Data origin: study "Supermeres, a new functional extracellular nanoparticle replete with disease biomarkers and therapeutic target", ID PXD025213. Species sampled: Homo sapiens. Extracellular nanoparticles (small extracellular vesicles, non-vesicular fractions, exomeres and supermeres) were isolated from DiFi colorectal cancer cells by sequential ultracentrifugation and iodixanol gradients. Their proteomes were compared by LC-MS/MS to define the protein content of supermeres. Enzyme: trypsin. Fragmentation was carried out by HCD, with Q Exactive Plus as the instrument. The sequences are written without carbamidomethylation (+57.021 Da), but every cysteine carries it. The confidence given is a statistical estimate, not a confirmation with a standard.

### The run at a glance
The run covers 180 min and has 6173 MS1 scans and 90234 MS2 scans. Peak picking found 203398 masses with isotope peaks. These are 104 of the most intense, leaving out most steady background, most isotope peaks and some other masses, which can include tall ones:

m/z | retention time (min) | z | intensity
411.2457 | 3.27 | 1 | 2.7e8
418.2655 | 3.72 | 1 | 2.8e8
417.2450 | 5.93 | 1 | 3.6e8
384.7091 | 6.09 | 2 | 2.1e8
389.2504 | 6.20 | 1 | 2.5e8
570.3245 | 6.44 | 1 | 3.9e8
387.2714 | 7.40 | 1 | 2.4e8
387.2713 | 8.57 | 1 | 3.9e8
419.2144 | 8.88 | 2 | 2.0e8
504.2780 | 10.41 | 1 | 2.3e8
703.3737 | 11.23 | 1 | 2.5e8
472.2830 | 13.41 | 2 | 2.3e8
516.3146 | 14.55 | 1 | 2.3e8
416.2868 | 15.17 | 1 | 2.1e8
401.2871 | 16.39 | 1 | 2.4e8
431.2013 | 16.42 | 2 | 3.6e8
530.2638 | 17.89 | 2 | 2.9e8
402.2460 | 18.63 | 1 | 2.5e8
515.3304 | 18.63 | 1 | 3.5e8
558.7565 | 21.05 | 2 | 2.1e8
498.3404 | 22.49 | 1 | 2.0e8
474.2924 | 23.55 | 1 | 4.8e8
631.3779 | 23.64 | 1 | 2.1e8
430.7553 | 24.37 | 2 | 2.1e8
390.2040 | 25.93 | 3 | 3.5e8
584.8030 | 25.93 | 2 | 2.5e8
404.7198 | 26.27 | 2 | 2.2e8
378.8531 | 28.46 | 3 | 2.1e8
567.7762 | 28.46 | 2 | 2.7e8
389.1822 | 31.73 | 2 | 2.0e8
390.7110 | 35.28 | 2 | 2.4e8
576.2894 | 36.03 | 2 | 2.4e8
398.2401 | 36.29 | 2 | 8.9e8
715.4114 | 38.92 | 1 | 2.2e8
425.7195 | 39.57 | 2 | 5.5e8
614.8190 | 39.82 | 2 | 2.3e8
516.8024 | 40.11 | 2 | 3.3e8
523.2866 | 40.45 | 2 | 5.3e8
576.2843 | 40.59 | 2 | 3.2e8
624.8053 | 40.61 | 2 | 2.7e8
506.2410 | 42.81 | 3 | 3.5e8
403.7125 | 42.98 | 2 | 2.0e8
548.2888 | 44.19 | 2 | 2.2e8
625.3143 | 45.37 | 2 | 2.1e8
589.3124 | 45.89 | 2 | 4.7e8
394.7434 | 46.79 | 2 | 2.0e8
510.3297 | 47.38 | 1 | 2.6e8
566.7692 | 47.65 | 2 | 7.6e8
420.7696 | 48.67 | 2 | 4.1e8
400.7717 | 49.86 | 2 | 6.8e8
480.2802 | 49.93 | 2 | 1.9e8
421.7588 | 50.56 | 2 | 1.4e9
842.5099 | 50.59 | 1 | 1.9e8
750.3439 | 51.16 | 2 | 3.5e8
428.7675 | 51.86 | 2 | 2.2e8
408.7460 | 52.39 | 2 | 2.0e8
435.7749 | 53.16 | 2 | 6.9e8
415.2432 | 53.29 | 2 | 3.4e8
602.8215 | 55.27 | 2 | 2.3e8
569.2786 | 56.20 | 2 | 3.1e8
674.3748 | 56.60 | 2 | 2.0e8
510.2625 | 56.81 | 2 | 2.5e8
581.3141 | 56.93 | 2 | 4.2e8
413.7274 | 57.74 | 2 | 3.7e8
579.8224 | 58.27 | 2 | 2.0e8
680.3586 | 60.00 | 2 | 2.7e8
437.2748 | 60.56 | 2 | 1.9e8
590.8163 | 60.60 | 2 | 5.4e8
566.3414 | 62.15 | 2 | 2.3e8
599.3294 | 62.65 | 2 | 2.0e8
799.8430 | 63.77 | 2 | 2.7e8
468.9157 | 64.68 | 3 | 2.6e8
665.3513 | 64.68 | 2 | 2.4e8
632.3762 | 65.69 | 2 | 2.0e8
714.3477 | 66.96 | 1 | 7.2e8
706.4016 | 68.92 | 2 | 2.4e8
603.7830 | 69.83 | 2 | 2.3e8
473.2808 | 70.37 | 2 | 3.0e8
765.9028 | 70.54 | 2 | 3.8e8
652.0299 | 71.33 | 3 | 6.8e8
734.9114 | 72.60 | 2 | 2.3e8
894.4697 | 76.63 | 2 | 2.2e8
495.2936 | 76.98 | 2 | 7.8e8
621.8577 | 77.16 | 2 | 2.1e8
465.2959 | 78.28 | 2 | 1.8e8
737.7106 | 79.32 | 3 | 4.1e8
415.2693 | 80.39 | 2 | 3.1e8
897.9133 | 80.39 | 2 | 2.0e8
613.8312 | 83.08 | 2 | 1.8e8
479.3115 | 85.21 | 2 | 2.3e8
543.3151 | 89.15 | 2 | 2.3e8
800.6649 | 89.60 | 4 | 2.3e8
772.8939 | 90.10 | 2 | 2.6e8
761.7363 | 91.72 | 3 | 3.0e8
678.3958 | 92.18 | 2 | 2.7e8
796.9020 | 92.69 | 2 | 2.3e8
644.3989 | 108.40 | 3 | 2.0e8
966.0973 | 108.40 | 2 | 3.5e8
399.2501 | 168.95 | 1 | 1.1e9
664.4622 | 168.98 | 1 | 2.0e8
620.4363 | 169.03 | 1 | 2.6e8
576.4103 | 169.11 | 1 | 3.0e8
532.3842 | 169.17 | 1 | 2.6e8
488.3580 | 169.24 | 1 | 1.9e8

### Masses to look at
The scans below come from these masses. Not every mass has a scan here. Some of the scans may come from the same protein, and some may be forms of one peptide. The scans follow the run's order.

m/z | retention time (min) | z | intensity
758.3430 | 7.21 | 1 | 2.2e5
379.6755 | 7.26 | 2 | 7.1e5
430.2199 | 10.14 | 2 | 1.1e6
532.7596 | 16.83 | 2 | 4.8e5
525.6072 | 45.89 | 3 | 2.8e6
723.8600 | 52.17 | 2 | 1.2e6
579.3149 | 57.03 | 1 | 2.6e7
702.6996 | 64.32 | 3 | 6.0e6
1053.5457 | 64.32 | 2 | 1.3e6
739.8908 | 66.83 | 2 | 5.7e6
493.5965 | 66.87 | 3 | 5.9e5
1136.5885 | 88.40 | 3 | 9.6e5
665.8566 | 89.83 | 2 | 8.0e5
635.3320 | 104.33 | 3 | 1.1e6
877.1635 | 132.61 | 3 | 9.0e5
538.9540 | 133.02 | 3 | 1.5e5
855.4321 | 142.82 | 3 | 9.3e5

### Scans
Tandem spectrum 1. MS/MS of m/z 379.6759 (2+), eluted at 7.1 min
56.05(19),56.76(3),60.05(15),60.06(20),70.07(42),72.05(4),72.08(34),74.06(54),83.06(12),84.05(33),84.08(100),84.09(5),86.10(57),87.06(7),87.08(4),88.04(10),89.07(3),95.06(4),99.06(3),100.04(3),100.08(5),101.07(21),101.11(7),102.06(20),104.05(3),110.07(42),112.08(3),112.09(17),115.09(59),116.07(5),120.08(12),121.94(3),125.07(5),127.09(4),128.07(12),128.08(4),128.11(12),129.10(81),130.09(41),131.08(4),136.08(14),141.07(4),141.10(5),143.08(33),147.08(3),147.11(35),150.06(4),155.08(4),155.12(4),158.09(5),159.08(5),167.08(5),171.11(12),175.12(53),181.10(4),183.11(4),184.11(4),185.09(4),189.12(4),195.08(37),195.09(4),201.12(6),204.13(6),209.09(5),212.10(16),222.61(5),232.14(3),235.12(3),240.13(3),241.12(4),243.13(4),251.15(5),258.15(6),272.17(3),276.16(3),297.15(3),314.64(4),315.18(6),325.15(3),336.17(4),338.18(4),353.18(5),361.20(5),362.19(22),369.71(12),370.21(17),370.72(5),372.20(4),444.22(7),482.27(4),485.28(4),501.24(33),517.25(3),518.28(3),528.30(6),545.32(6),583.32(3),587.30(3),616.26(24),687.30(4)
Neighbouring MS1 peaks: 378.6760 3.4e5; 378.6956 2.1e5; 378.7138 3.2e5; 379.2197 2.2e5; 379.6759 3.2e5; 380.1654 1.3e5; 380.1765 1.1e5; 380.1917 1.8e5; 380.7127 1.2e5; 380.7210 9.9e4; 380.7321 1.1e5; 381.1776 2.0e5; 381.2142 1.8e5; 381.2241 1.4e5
ID: AADGPGDR
Assignment confidence: very strong, 99%
Could also be: none found
Source protein: Gephyrin (GPHN, Q9NQX3)
Ion assignments:
a2+	115.09
y1+	175.12
imm. P	70.07
b2+	143.08
y5+	501.24
y6+	616.26
imm. R-NH3	112.09
int(GPG)	212.10
imm. D	88.04
y4+	444.22
y4++	222.61
y1-NH3+	158.09
b2-H2O+	125.07
y7+	687.30

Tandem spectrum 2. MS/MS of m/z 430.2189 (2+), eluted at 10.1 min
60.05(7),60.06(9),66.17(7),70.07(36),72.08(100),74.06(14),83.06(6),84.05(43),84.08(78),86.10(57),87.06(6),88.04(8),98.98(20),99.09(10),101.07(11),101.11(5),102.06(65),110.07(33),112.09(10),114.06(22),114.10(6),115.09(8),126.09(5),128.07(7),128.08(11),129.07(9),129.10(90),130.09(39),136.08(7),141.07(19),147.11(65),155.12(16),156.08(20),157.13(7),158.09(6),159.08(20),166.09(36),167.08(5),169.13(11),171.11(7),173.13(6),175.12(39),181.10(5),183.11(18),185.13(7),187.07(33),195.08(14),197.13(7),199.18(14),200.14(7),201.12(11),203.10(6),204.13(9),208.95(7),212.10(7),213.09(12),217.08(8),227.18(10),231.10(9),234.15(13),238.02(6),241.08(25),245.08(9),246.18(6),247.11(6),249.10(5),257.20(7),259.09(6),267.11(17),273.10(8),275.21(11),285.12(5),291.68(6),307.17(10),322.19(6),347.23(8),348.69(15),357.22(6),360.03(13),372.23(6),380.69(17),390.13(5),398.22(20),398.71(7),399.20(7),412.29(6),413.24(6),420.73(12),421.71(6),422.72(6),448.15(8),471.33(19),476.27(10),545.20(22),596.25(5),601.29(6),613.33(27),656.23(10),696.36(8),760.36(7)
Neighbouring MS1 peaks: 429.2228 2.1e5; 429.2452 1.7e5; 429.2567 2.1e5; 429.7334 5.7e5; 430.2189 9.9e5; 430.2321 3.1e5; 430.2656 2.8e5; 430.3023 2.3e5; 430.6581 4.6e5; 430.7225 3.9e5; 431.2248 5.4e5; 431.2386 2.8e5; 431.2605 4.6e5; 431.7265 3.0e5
ID: VM[+15.9949]HETVK
Assignment confidence: strong, 90%
Could also be: none found
Source protein: Hexokinase-2 (HK2, P52789)
Ion assignments:
imm. V	72.08
y1-H2O+	129.10
imm. K-NH3	84.08
imm. E	102.06
y1+	147.11
imm. E-H2O	84.05
y1-NH3+	130.09
imm. H	110.07
y5+	613.33
precursor-CH4SO++	398.22
b2-CH4SO+	183.11
y6++	380.69
y6-CH4SO++	348.69
imm. T	74.06
y5++	307.17
y4+	476.27
y3+	347.23
y6-CH4SO+	696.36
y6+	760.36
b2+	247.11
y2+	246.18
b5-H2O+	596.25
imm. K	101.11

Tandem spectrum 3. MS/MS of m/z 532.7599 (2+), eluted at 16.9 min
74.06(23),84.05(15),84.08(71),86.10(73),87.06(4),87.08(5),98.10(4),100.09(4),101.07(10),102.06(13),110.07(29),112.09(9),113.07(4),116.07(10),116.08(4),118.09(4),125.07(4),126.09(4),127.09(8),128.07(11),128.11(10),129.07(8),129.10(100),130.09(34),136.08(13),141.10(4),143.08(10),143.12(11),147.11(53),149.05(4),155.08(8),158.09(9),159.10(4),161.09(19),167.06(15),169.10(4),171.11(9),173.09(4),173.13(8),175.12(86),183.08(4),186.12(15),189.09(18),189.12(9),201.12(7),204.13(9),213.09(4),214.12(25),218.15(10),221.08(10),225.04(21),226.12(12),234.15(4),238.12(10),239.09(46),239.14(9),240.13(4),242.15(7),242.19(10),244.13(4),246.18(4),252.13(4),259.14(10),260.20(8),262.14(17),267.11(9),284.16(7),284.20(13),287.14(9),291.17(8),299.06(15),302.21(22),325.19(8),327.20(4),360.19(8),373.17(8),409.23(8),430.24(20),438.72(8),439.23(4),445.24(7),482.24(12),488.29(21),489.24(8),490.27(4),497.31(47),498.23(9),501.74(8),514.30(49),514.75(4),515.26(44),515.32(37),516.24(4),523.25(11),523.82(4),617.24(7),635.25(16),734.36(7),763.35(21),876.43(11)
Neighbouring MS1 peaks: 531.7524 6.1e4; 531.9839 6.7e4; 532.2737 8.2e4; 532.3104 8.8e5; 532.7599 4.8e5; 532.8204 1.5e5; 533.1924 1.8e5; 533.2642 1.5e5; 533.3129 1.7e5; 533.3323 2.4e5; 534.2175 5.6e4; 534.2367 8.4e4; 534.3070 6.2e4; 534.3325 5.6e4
ID: TSLKEDEDK
Assignment confidence: very strong, 99%
Could also be: none found
Source protein: Cytoskeleton-associated protein 5 (CKAP5, Q14008)
Ion assignments:
y1-H2O+	129.10
imm. L/I	86.10
imm. K-NH3	84.08
y1+	147.11
y1-NH3+	130.09
a1+	74.06
y6+	763.35
a2+	161.09
b2+	189.09
y2+	262.14
y5+	635.25
imm. E-H2O	84.05
imm. E	102.06
y8++	482.24
y7+	876.43
y7++	438.72
y3-H2O+	373.17
y5-H2O+	617.24
b3-H2O+	284.16
y2-H2O+	244.13

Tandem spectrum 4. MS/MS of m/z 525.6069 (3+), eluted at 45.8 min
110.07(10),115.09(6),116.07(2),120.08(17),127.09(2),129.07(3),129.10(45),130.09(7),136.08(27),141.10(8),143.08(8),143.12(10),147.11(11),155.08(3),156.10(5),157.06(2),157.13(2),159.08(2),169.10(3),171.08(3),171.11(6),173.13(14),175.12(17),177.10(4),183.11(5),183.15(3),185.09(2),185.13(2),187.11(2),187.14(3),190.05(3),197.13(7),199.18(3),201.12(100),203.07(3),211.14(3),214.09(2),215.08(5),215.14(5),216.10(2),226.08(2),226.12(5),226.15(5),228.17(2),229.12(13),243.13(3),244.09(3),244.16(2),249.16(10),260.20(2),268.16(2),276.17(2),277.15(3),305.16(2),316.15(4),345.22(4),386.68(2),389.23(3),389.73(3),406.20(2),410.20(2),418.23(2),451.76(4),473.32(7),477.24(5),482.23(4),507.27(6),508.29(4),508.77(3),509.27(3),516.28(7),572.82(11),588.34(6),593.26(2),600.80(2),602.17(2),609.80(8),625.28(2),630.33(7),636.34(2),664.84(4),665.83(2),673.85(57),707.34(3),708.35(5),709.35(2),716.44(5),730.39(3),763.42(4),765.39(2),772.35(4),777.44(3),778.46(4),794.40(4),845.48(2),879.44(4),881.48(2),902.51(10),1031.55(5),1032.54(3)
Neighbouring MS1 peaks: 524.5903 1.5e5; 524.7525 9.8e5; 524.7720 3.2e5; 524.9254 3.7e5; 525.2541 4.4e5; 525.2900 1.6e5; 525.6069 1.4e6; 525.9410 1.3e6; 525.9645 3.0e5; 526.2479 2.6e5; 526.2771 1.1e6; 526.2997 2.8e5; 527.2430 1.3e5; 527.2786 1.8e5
ID: DISDIEGEKDGIRK
Assignment confidence: very strong, 99%
Could also be: none found
Source protein: Hexokinase-2 (HK2, P52789)
Ion assignments:
a2+	201.12
y12++	673.85
y1-H2O+	129.10
b2+	229.12
y10++	572.82
y1+	147.11
int(GI-CO)	143.12
y8+	902.51
y11++	630.33
y4+	473.32
y1-NH3+	130.09
y9++	516.28
y9-H2O++	507.27
int(GI)	171.11
y5+	588.34
int(IE-CO)	215.14
y9+	1031.55
y6+	716.44
b3+	316.15
y12-H2O++	664.84
y8++	451.76
int(IE)	243.13
int(SD)	203.07
y13++	730.39
y7+	845.48

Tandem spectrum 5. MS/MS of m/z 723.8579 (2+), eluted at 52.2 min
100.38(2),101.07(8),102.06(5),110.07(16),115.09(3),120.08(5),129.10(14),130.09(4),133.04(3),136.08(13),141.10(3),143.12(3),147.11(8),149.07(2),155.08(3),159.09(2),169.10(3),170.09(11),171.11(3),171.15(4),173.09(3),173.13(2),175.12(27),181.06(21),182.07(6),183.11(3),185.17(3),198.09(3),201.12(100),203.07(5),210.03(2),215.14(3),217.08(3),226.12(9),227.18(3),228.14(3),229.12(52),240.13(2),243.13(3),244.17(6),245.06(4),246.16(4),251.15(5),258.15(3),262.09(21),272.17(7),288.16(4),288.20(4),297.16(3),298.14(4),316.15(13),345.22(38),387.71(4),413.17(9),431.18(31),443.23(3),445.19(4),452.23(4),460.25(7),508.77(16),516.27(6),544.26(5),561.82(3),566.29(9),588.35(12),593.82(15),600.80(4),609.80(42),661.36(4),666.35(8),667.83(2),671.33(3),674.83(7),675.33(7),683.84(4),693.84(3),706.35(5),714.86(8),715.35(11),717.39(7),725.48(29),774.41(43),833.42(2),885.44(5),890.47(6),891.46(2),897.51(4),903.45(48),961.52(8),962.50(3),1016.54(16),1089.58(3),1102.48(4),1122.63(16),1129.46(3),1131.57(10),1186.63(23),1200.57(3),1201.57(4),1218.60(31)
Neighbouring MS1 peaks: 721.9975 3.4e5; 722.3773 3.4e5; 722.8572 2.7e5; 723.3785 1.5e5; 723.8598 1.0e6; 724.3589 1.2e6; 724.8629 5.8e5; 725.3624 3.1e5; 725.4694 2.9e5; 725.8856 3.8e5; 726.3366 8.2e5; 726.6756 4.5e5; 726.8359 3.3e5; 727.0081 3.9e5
Compared with scan 4, the neutral mass is about 128.10 Da lighter. Recurring here: scan 4's b2+ and b3+. Moved by the same mass: that scan's y4+ to 345.22 (y3+ here), y5+ to 460.25 (y4+ here), y6+ to 588.35 (y5+ here), y7+ to 717.39 (y6+ here), y8+ to 774.41 (y7+ here).
ID: DISDIEGEKDGIR
Assignment confidence: very strong, 99%
Could also be: none found
Source protein: Hexokinase-2 (HK2, P52789)
Ion assignments:
a2+	201.12
b2+	229.12
y8+	903.45
y7+	774.41
y11++	609.80
y3+	345.22
y11+	1218.60
b4+	431.18
y1+	175.12
y9+	1016.54
y9++	508.77
b3+	316.15
y5+	588.35
precursor-NH3++	715.35
y10+	1131.57
b4-H2O+	413.17
y10++	566.29
precursor-H2O++	714.86
y12++	666.35
y6+	717.39
y4+	460.25
a5+	516.27
imm. E	102.06
y8-H2O+	885.44
b5+	544.26
int(SD)	203.07
y8++	452.23
y2+	288.20
y11-H2O++	600.80
b10+	1102.48
int(SDIE)	445.19
y7++	387.71
y11-NH3+	1201.57
b3-H2O+	298.14
a3+	288.16
int(IE-CO)	215.14
int(GI)	171.11
int(GI-CO)	143.12
int(IE)	243.13
int(EK)	258.15
y4-NH3+	443.23
int(EK-H2O)	240.13

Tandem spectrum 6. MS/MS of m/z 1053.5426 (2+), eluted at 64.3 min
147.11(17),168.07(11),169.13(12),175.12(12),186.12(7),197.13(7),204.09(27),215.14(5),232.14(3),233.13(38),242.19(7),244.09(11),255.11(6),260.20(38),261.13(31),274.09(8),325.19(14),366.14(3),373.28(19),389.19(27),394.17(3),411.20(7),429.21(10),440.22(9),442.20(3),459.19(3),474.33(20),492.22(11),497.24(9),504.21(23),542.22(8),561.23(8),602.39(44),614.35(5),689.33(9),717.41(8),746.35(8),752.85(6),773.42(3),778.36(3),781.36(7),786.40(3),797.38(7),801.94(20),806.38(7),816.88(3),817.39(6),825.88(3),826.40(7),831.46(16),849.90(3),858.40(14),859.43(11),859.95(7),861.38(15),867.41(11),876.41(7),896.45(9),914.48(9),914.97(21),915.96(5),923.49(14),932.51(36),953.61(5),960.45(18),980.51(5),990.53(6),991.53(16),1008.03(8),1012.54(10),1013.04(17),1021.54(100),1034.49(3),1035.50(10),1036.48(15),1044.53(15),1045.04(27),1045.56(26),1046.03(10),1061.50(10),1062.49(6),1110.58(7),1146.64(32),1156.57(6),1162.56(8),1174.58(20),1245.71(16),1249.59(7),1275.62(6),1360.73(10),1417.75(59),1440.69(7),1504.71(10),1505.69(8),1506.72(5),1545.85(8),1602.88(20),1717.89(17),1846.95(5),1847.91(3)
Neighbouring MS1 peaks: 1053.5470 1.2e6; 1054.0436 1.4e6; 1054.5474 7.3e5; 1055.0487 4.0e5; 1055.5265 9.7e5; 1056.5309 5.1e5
ID: M[+15.9949]IQDGKGDVTITNDGATILK
Assignment confidence: very strong, 99%
Could also be: none found
Source protein: T-complex protein 1 subunit delta (CCT4, P50991)
Ion assignments:
precursor-CH4SO++	1021.54
y14+	1417.75
y6+	602.39
a2+	233.13
y2+	260.20
y9+	932.51
y11+	1146.64
b2+	261.13
b3+	389.19
b4+	504.21
y18-NH3++	914.97
y16+	1602.88
y4+	474.33
y16++	801.94
b11+	1174.58
y3+	373.28
b9+	960.45
y1+	147.11
y17+	1717.89
y12+	1245.71
y8+	831.46
precursor-H2O++	1044.53
b8+	861.38
y18++	923.49
b17-H2O++	858.40
b3-CH4SO+	325.19
b17++	867.41
int(QD)	244.09
int(QDGK)	429.21
b10+	1061.50
y13+	1360.73
b5-CH4SO+	497.24
b4-CH4SO+	440.22
b9-CH4SO+	896.45
b6+	689.33
y7+	717.41
y15+	1545.85
b5+	561.23
b7+	746.35
b15++	781.36
b14-CH4SO+	1440.69
int(GK)	186.12
y2-H2O+	242.19
b11-CH4SO+	1110.58
b8-CH4SO+	797.38
b2-CH4SO+	197.13
b12+	1275.62
b14++	752.85
b11-H2O+	1156.57
y12-H2O++	614.35
int(TI)	215.14
b16++	816.88
y15++	773.42

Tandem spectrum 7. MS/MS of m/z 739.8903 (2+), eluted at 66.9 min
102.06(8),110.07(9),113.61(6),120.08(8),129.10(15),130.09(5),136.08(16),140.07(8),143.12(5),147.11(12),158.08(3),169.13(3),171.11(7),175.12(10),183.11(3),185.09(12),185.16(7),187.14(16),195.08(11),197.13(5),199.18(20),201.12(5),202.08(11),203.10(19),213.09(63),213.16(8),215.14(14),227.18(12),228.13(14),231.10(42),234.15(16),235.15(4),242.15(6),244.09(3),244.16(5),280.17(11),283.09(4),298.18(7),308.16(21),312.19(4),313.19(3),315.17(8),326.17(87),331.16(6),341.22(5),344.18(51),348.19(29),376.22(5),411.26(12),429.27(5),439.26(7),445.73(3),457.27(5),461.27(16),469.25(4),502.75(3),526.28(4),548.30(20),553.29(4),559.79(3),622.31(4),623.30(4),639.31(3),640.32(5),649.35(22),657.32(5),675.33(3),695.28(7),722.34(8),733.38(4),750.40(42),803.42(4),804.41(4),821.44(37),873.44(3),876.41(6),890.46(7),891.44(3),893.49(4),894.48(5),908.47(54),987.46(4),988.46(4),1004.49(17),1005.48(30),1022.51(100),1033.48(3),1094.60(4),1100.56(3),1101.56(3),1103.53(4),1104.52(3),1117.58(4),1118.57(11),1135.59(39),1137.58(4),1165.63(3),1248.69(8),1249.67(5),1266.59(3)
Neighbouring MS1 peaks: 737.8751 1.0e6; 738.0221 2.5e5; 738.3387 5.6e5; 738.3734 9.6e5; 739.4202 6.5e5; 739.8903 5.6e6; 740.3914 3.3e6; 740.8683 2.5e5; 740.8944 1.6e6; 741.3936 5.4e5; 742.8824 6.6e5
ID: ETLLNSATTSLNSK
Assignment confidence: very strong, 99%
Could also be: none found
Source protein: T-complex protein 1 subunit delta (CCT4, P50991)
Ion assignments:
y10+	1022.51
b3-H2O+	326.17
b2-H2O+	213.09
y9+	908.47
b3+	344.18
y7+	750.40
b2+	231.10
y11+	1135.59
y8+	821.44
y10-NH3+	1005.48
y3+	348.19
y6+	649.35
int(LL-CO)	199.18
y5+	548.30
a2+	203.10
y10-H2O+	1004.49
y4+	461.27
int(TL-CO)	187.14
y2+	234.15
y1-H2O+	129.10
int(LN)	228.13
int(TL)	215.14
int(LL)	227.18
y1+	147.11
y11-NH3+	1118.57
int(NS)	202.08
a1+	102.06
int(LNS)	315.17
y12+	1248.69
b4-H2O+	439.26
y9-H2O+	890.46
y3-NH3+	331.16
y1-NH3+	130.09
int(TL-H2O)	197.13
int(LLN)	341.22
a4+	429.27
b4+	457.27
int(SL)	201.12
y8-NH3+	804.41
y7-NH3+	733.38
y11-H2O+	1117.58
y8-H2O+	803.42
y11-NH3++	559.79
y9-NH3+	891.44
y9-H2O++	445.73
int(SL-H2O)	183.11
y10-H2O++	502.75

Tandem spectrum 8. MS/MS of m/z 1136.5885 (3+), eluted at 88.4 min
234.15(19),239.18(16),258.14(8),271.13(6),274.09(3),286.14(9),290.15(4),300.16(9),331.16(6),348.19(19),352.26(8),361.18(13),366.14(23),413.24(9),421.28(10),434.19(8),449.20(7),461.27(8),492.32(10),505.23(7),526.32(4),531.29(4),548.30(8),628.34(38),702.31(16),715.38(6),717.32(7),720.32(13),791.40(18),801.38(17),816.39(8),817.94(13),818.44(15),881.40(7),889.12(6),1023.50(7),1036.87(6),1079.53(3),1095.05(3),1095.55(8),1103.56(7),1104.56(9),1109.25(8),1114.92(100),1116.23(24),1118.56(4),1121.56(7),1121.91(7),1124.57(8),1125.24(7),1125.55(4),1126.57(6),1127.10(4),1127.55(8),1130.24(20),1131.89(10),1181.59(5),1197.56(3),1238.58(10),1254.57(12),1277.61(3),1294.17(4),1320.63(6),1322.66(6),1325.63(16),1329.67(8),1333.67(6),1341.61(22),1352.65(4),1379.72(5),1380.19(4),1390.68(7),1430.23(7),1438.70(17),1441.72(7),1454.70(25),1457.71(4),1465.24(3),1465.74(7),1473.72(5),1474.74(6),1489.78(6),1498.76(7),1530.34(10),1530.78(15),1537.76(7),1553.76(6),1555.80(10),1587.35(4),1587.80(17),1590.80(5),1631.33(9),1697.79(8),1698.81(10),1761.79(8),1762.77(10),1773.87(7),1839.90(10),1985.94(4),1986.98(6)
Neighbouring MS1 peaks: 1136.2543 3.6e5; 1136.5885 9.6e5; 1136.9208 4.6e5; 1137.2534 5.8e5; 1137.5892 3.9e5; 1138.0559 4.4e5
ID: GIEILTDM[+15.9949]SRPVELSDRETLLN[+0.9840]SATTSLNSK
Assignment confidence: weak, 40%
Could also be: anything else [weak, 60%]
Source protein: T-complex protein 1 subunit delta (CCT4, P50991), if the peptide is right
Ion assignments:
y2+	234.15
y3+	348.19
b29++	1587.80
b28++	1530.78
y15++	818.44
b30++	1631.33
b3+	300.16
b4+	413.24
y5+	548.30
y4+	461.27
b24++	1329.67
y26++	1441.72
b27-NH3++	1465.74
y10+	1023.50
y3-NH3+	331.16
b14-NH3+	1553.76
y28+++	1036.87
y24++	1333.67
y5-NH3+	531.29
b13+	1457.71
b25++	1380.19
y11-H2O+	1118.56
b23++	1294.17
b5+	526.32
b27-H2O++	1465.24

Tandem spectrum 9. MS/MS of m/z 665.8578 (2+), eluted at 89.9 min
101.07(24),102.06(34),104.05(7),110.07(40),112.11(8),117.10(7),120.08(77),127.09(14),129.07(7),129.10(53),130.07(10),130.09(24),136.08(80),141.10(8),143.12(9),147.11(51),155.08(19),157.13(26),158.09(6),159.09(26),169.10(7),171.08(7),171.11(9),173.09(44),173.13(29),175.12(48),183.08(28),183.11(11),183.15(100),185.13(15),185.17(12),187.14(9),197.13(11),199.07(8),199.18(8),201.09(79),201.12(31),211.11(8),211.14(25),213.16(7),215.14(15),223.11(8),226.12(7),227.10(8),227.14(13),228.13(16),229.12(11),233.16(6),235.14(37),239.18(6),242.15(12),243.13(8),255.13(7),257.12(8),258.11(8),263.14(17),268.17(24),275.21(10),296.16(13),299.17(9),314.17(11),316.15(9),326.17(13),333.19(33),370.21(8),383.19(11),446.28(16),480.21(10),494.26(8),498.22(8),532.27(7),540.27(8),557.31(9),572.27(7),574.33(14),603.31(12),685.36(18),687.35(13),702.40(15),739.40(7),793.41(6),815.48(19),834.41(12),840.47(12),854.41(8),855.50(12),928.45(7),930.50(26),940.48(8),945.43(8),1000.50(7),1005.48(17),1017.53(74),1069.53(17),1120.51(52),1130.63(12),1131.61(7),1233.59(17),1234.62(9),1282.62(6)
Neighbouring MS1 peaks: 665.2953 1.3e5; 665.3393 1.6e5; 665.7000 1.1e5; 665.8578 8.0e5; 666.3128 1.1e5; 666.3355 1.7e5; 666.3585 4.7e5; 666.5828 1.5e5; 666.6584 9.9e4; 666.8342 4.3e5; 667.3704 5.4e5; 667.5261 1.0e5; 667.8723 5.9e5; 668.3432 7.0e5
ID: EAISDLQQLWK
Assignment confidence: very strong, 99%
Could also be: none found
Source protein: Signal recognition particle subunit SRP72 (SRP72, O76094)
Ion assignments:
b2+	201.09
y8+	1017.53
y1-H2O+	129.10
y1+	147.11
a2+	173.09
a1+	102.06
y2+	333.19
b2-H2O+	183.08
imm. W	159.09
y7+	930.50
imm. Q	101.07
y1-NH3+	130.09
y6+	815.48
y5-NH3+	685.36
y3+	446.28
y5+	702.40
y4+	574.33
b3-H2O+	296.16
y9+	1130.63
b4-H2O+	383.19
b3+	314.17
y4-NH3+	557.31
int(ISD)	316.15
b5-H2O+	498.22
int(LQQ)	370.21

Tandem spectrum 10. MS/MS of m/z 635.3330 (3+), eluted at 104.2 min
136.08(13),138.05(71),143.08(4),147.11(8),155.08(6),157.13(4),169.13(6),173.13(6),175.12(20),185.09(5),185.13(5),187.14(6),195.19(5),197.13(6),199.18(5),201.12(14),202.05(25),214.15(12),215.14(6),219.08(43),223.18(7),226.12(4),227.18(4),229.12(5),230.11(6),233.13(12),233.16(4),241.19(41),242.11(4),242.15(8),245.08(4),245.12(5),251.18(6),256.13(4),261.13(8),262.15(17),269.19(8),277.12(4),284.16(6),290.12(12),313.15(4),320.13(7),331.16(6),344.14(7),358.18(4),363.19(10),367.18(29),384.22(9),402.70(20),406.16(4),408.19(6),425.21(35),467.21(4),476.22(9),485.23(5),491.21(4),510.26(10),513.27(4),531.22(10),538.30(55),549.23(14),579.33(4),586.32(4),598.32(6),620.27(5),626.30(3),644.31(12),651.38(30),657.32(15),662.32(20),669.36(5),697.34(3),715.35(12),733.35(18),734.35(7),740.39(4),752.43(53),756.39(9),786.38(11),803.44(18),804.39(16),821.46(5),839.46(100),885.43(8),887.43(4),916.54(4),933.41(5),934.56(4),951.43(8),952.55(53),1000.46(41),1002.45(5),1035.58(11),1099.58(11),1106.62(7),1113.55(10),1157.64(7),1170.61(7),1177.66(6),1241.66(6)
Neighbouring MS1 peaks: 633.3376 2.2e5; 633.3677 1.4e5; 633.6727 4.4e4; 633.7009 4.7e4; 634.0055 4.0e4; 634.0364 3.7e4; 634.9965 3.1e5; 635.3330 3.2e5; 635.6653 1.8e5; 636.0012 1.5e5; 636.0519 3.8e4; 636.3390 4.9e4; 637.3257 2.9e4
ID: no peptide assigned

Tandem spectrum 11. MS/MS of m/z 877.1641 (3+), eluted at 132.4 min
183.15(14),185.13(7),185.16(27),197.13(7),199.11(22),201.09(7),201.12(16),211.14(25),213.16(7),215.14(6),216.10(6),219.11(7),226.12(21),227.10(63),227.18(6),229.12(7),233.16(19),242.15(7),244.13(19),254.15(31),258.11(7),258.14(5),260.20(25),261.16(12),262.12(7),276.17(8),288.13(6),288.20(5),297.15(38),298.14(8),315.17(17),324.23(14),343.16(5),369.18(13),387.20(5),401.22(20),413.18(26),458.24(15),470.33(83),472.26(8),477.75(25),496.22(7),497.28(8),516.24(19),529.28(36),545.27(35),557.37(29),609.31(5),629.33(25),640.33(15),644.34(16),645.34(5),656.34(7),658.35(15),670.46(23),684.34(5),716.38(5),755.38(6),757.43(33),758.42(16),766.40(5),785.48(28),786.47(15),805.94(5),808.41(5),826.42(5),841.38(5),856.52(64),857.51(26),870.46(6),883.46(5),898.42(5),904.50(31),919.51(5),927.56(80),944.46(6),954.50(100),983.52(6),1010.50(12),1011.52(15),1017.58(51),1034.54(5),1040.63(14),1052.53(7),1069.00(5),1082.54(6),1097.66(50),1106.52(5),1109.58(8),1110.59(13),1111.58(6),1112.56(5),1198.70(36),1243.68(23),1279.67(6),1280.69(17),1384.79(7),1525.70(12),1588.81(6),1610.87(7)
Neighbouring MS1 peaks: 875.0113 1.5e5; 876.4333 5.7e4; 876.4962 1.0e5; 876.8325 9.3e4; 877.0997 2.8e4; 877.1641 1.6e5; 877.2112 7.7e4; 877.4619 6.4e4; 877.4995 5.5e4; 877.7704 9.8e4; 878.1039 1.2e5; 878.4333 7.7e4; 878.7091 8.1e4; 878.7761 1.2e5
ID: IFKPEAAFLPEWTGIAADLSPLLK with an M+2 precursor
Assignment confidence: very strong, 99%
Could also be: none found
Source protein: Galactoside alpha-(1,2)-fucosyltransferase 2 (FUT2, Q10981)
Ion assignments:
y4+	470.33
y9+	927.56
y8+	856.52
b9+	1017.58
y11+	1097.66
y12+	1198.70
b7+	757.43
b8+	904.50
y5+	557.37
y7+	785.48
int(PEW)	413.18
y2+	260.20
int(PEAAFL)	629.33
b11+	1243.68
y6+	670.46
int(PEAAF)	516.24
a2+	233.16
int(PLL)	324.23
y10+	1040.63
int(PEAA)	369.18
b2+	261.16
int(PEA)	298.14
y13+	1384.79
int(AAD)	258.11
y15+	1610.87
int(GIA)	242.15
y21-NH3++	1111.58
y15++	805.94
int(PEWTGI)	684.34

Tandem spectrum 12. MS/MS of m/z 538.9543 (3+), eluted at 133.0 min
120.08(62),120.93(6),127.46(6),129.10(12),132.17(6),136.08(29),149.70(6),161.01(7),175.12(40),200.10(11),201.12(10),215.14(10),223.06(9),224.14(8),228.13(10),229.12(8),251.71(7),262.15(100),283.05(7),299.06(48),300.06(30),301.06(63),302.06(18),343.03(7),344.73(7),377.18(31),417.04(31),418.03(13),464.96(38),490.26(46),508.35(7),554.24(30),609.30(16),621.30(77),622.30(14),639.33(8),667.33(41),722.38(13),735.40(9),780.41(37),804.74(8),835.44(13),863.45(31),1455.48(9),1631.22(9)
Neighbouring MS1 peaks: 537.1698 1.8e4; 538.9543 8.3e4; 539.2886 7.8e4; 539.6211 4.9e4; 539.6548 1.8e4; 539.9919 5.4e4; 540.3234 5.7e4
ID: DLMHGLITLMLDSR
Assignment confidence: very strong, 99%
Could also be: none found
Source protein: Cytoskeleton-associated protein 5 (CKAP5, Q14008)
Ion assignments:
y2+	262.15
y5+	621.30
y4+	490.26
b6+	667.33
y1+	175.12
b7+	780.41
b8-H2O+	863.45
y3+	377.18
b5+	554.24
y7+	835.44
int(IT)	215.14
a2+	201.12
a6+	639.33
b2+	229.12

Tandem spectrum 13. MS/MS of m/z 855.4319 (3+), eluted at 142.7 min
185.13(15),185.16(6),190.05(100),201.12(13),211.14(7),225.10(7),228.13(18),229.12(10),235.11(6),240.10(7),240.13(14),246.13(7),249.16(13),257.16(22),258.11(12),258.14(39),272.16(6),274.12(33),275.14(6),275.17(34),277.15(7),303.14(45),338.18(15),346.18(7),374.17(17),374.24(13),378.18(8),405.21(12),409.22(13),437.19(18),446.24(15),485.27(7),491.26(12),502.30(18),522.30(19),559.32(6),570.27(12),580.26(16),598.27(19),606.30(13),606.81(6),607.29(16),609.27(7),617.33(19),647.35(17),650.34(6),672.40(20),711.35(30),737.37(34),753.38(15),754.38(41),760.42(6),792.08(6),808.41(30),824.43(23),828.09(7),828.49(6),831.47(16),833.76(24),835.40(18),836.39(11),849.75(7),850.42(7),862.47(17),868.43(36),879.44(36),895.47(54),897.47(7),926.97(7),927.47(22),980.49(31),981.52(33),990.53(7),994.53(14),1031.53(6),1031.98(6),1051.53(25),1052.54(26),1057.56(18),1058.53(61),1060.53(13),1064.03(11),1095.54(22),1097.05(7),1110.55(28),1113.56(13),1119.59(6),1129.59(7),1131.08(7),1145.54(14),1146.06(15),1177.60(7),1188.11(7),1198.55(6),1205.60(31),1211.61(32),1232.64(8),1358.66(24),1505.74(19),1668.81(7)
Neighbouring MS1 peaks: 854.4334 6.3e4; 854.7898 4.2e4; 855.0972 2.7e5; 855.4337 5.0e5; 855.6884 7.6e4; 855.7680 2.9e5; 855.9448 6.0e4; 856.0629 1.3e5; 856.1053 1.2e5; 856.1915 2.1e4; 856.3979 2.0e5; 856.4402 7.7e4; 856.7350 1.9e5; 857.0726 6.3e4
ID: [+43.0058]-M[+15.9949]IASHLLAYFFTELNHDQVQK
Assignment confidence: strong, 90%
Could also be: none found
Source protein: Hexokinase-2 (HK2, P52789)
Ion assignments:
y6+	754.38
y2-NH3+	258.14
y7+	868.43
y6-NH3+	737.37
y2+	275.17
y8+	981.52
y10+	1211.61
y9+	1110.55
y11+	1358.66
y18++	1095.54
y2-H2O+	257.16
y5+	617.33
y12+	1505.74
y4+	502.30
int(SHL)	338.18
y12++	753.38
b2-CH4SO+	240.13
b19++	1145.54
int(IASH)	409.22
y10++	606.30
y3+	374.24
y8++	491.26
y15++	926.97
y13+	1668.81
y4-NH3+	485.27
y19++	1131.08
y7-H2O+	850.42
precursor-NH3+++	849.75
y20+++	792.08
int(IAS)	272.16
b17++	1031.98

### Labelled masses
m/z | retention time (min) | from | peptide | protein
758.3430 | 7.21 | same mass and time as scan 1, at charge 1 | AADGPGDR | GPHN
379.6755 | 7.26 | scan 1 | AADGPGDR | GPHN
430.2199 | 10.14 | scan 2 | VM[+15.9949]HETVK | HK2
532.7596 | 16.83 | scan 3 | TSLKEDEDK | CKAP5
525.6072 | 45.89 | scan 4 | DISDIEGEKDGIRK | HK2
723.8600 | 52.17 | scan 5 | DISDIEGEKDGIR | HK2
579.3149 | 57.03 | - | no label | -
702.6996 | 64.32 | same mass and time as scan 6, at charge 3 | M[+15.9949]IQDGKGDVTITNDGATILK | CCT4
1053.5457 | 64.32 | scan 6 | M[+15.9949]IQDGKGDVTITNDGATILK | CCT4
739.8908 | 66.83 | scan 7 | ETLLNSATTSLNSK | CCT4
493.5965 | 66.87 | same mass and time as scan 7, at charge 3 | ETLLNSATTSLNSK | CCT4
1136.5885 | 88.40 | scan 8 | GIEILTDM[+15.9949]SRPVELSDRETLLN[+0.9840]SATTSLNSK (only a guess) | CCT4, if the peptide is right
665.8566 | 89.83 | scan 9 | EAISDLQQLWK | SRP72
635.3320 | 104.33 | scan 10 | no label | -
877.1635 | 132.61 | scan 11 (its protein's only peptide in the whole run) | IFKPEAAFLPEWTGIAADLSPLLK with an M+2 precursor | FUT2 (rests on one peptide)
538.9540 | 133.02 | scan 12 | DLMHGLITLMLDSR | CKAP5
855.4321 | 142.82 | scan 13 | [+43.0058]-M[+15.9949]IASHLLAYFFTELNHDQVQK | HK2

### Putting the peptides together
- Scans 2, 4, 5 and 13: 4 peptides of Hexokinase-2 (HK2, P52789). These scans cover residues 1-21, 338-351 and 874-880 of its 917 residues.
- Scans 3 and 12: 2 peptides of Cytoskeleton-associated protein 5 (CKAP5, Q14008). These scans cover residues 1148-1156 and 1641-1654 of its 2032 residues.
- Scans 6 and 7: 2 peptides of T-complex protein 1 subunit delta (CCT4, P50991). These scans cover residues 60-79 and 161-174 of its 539 residues. Scan 8 may belong here too.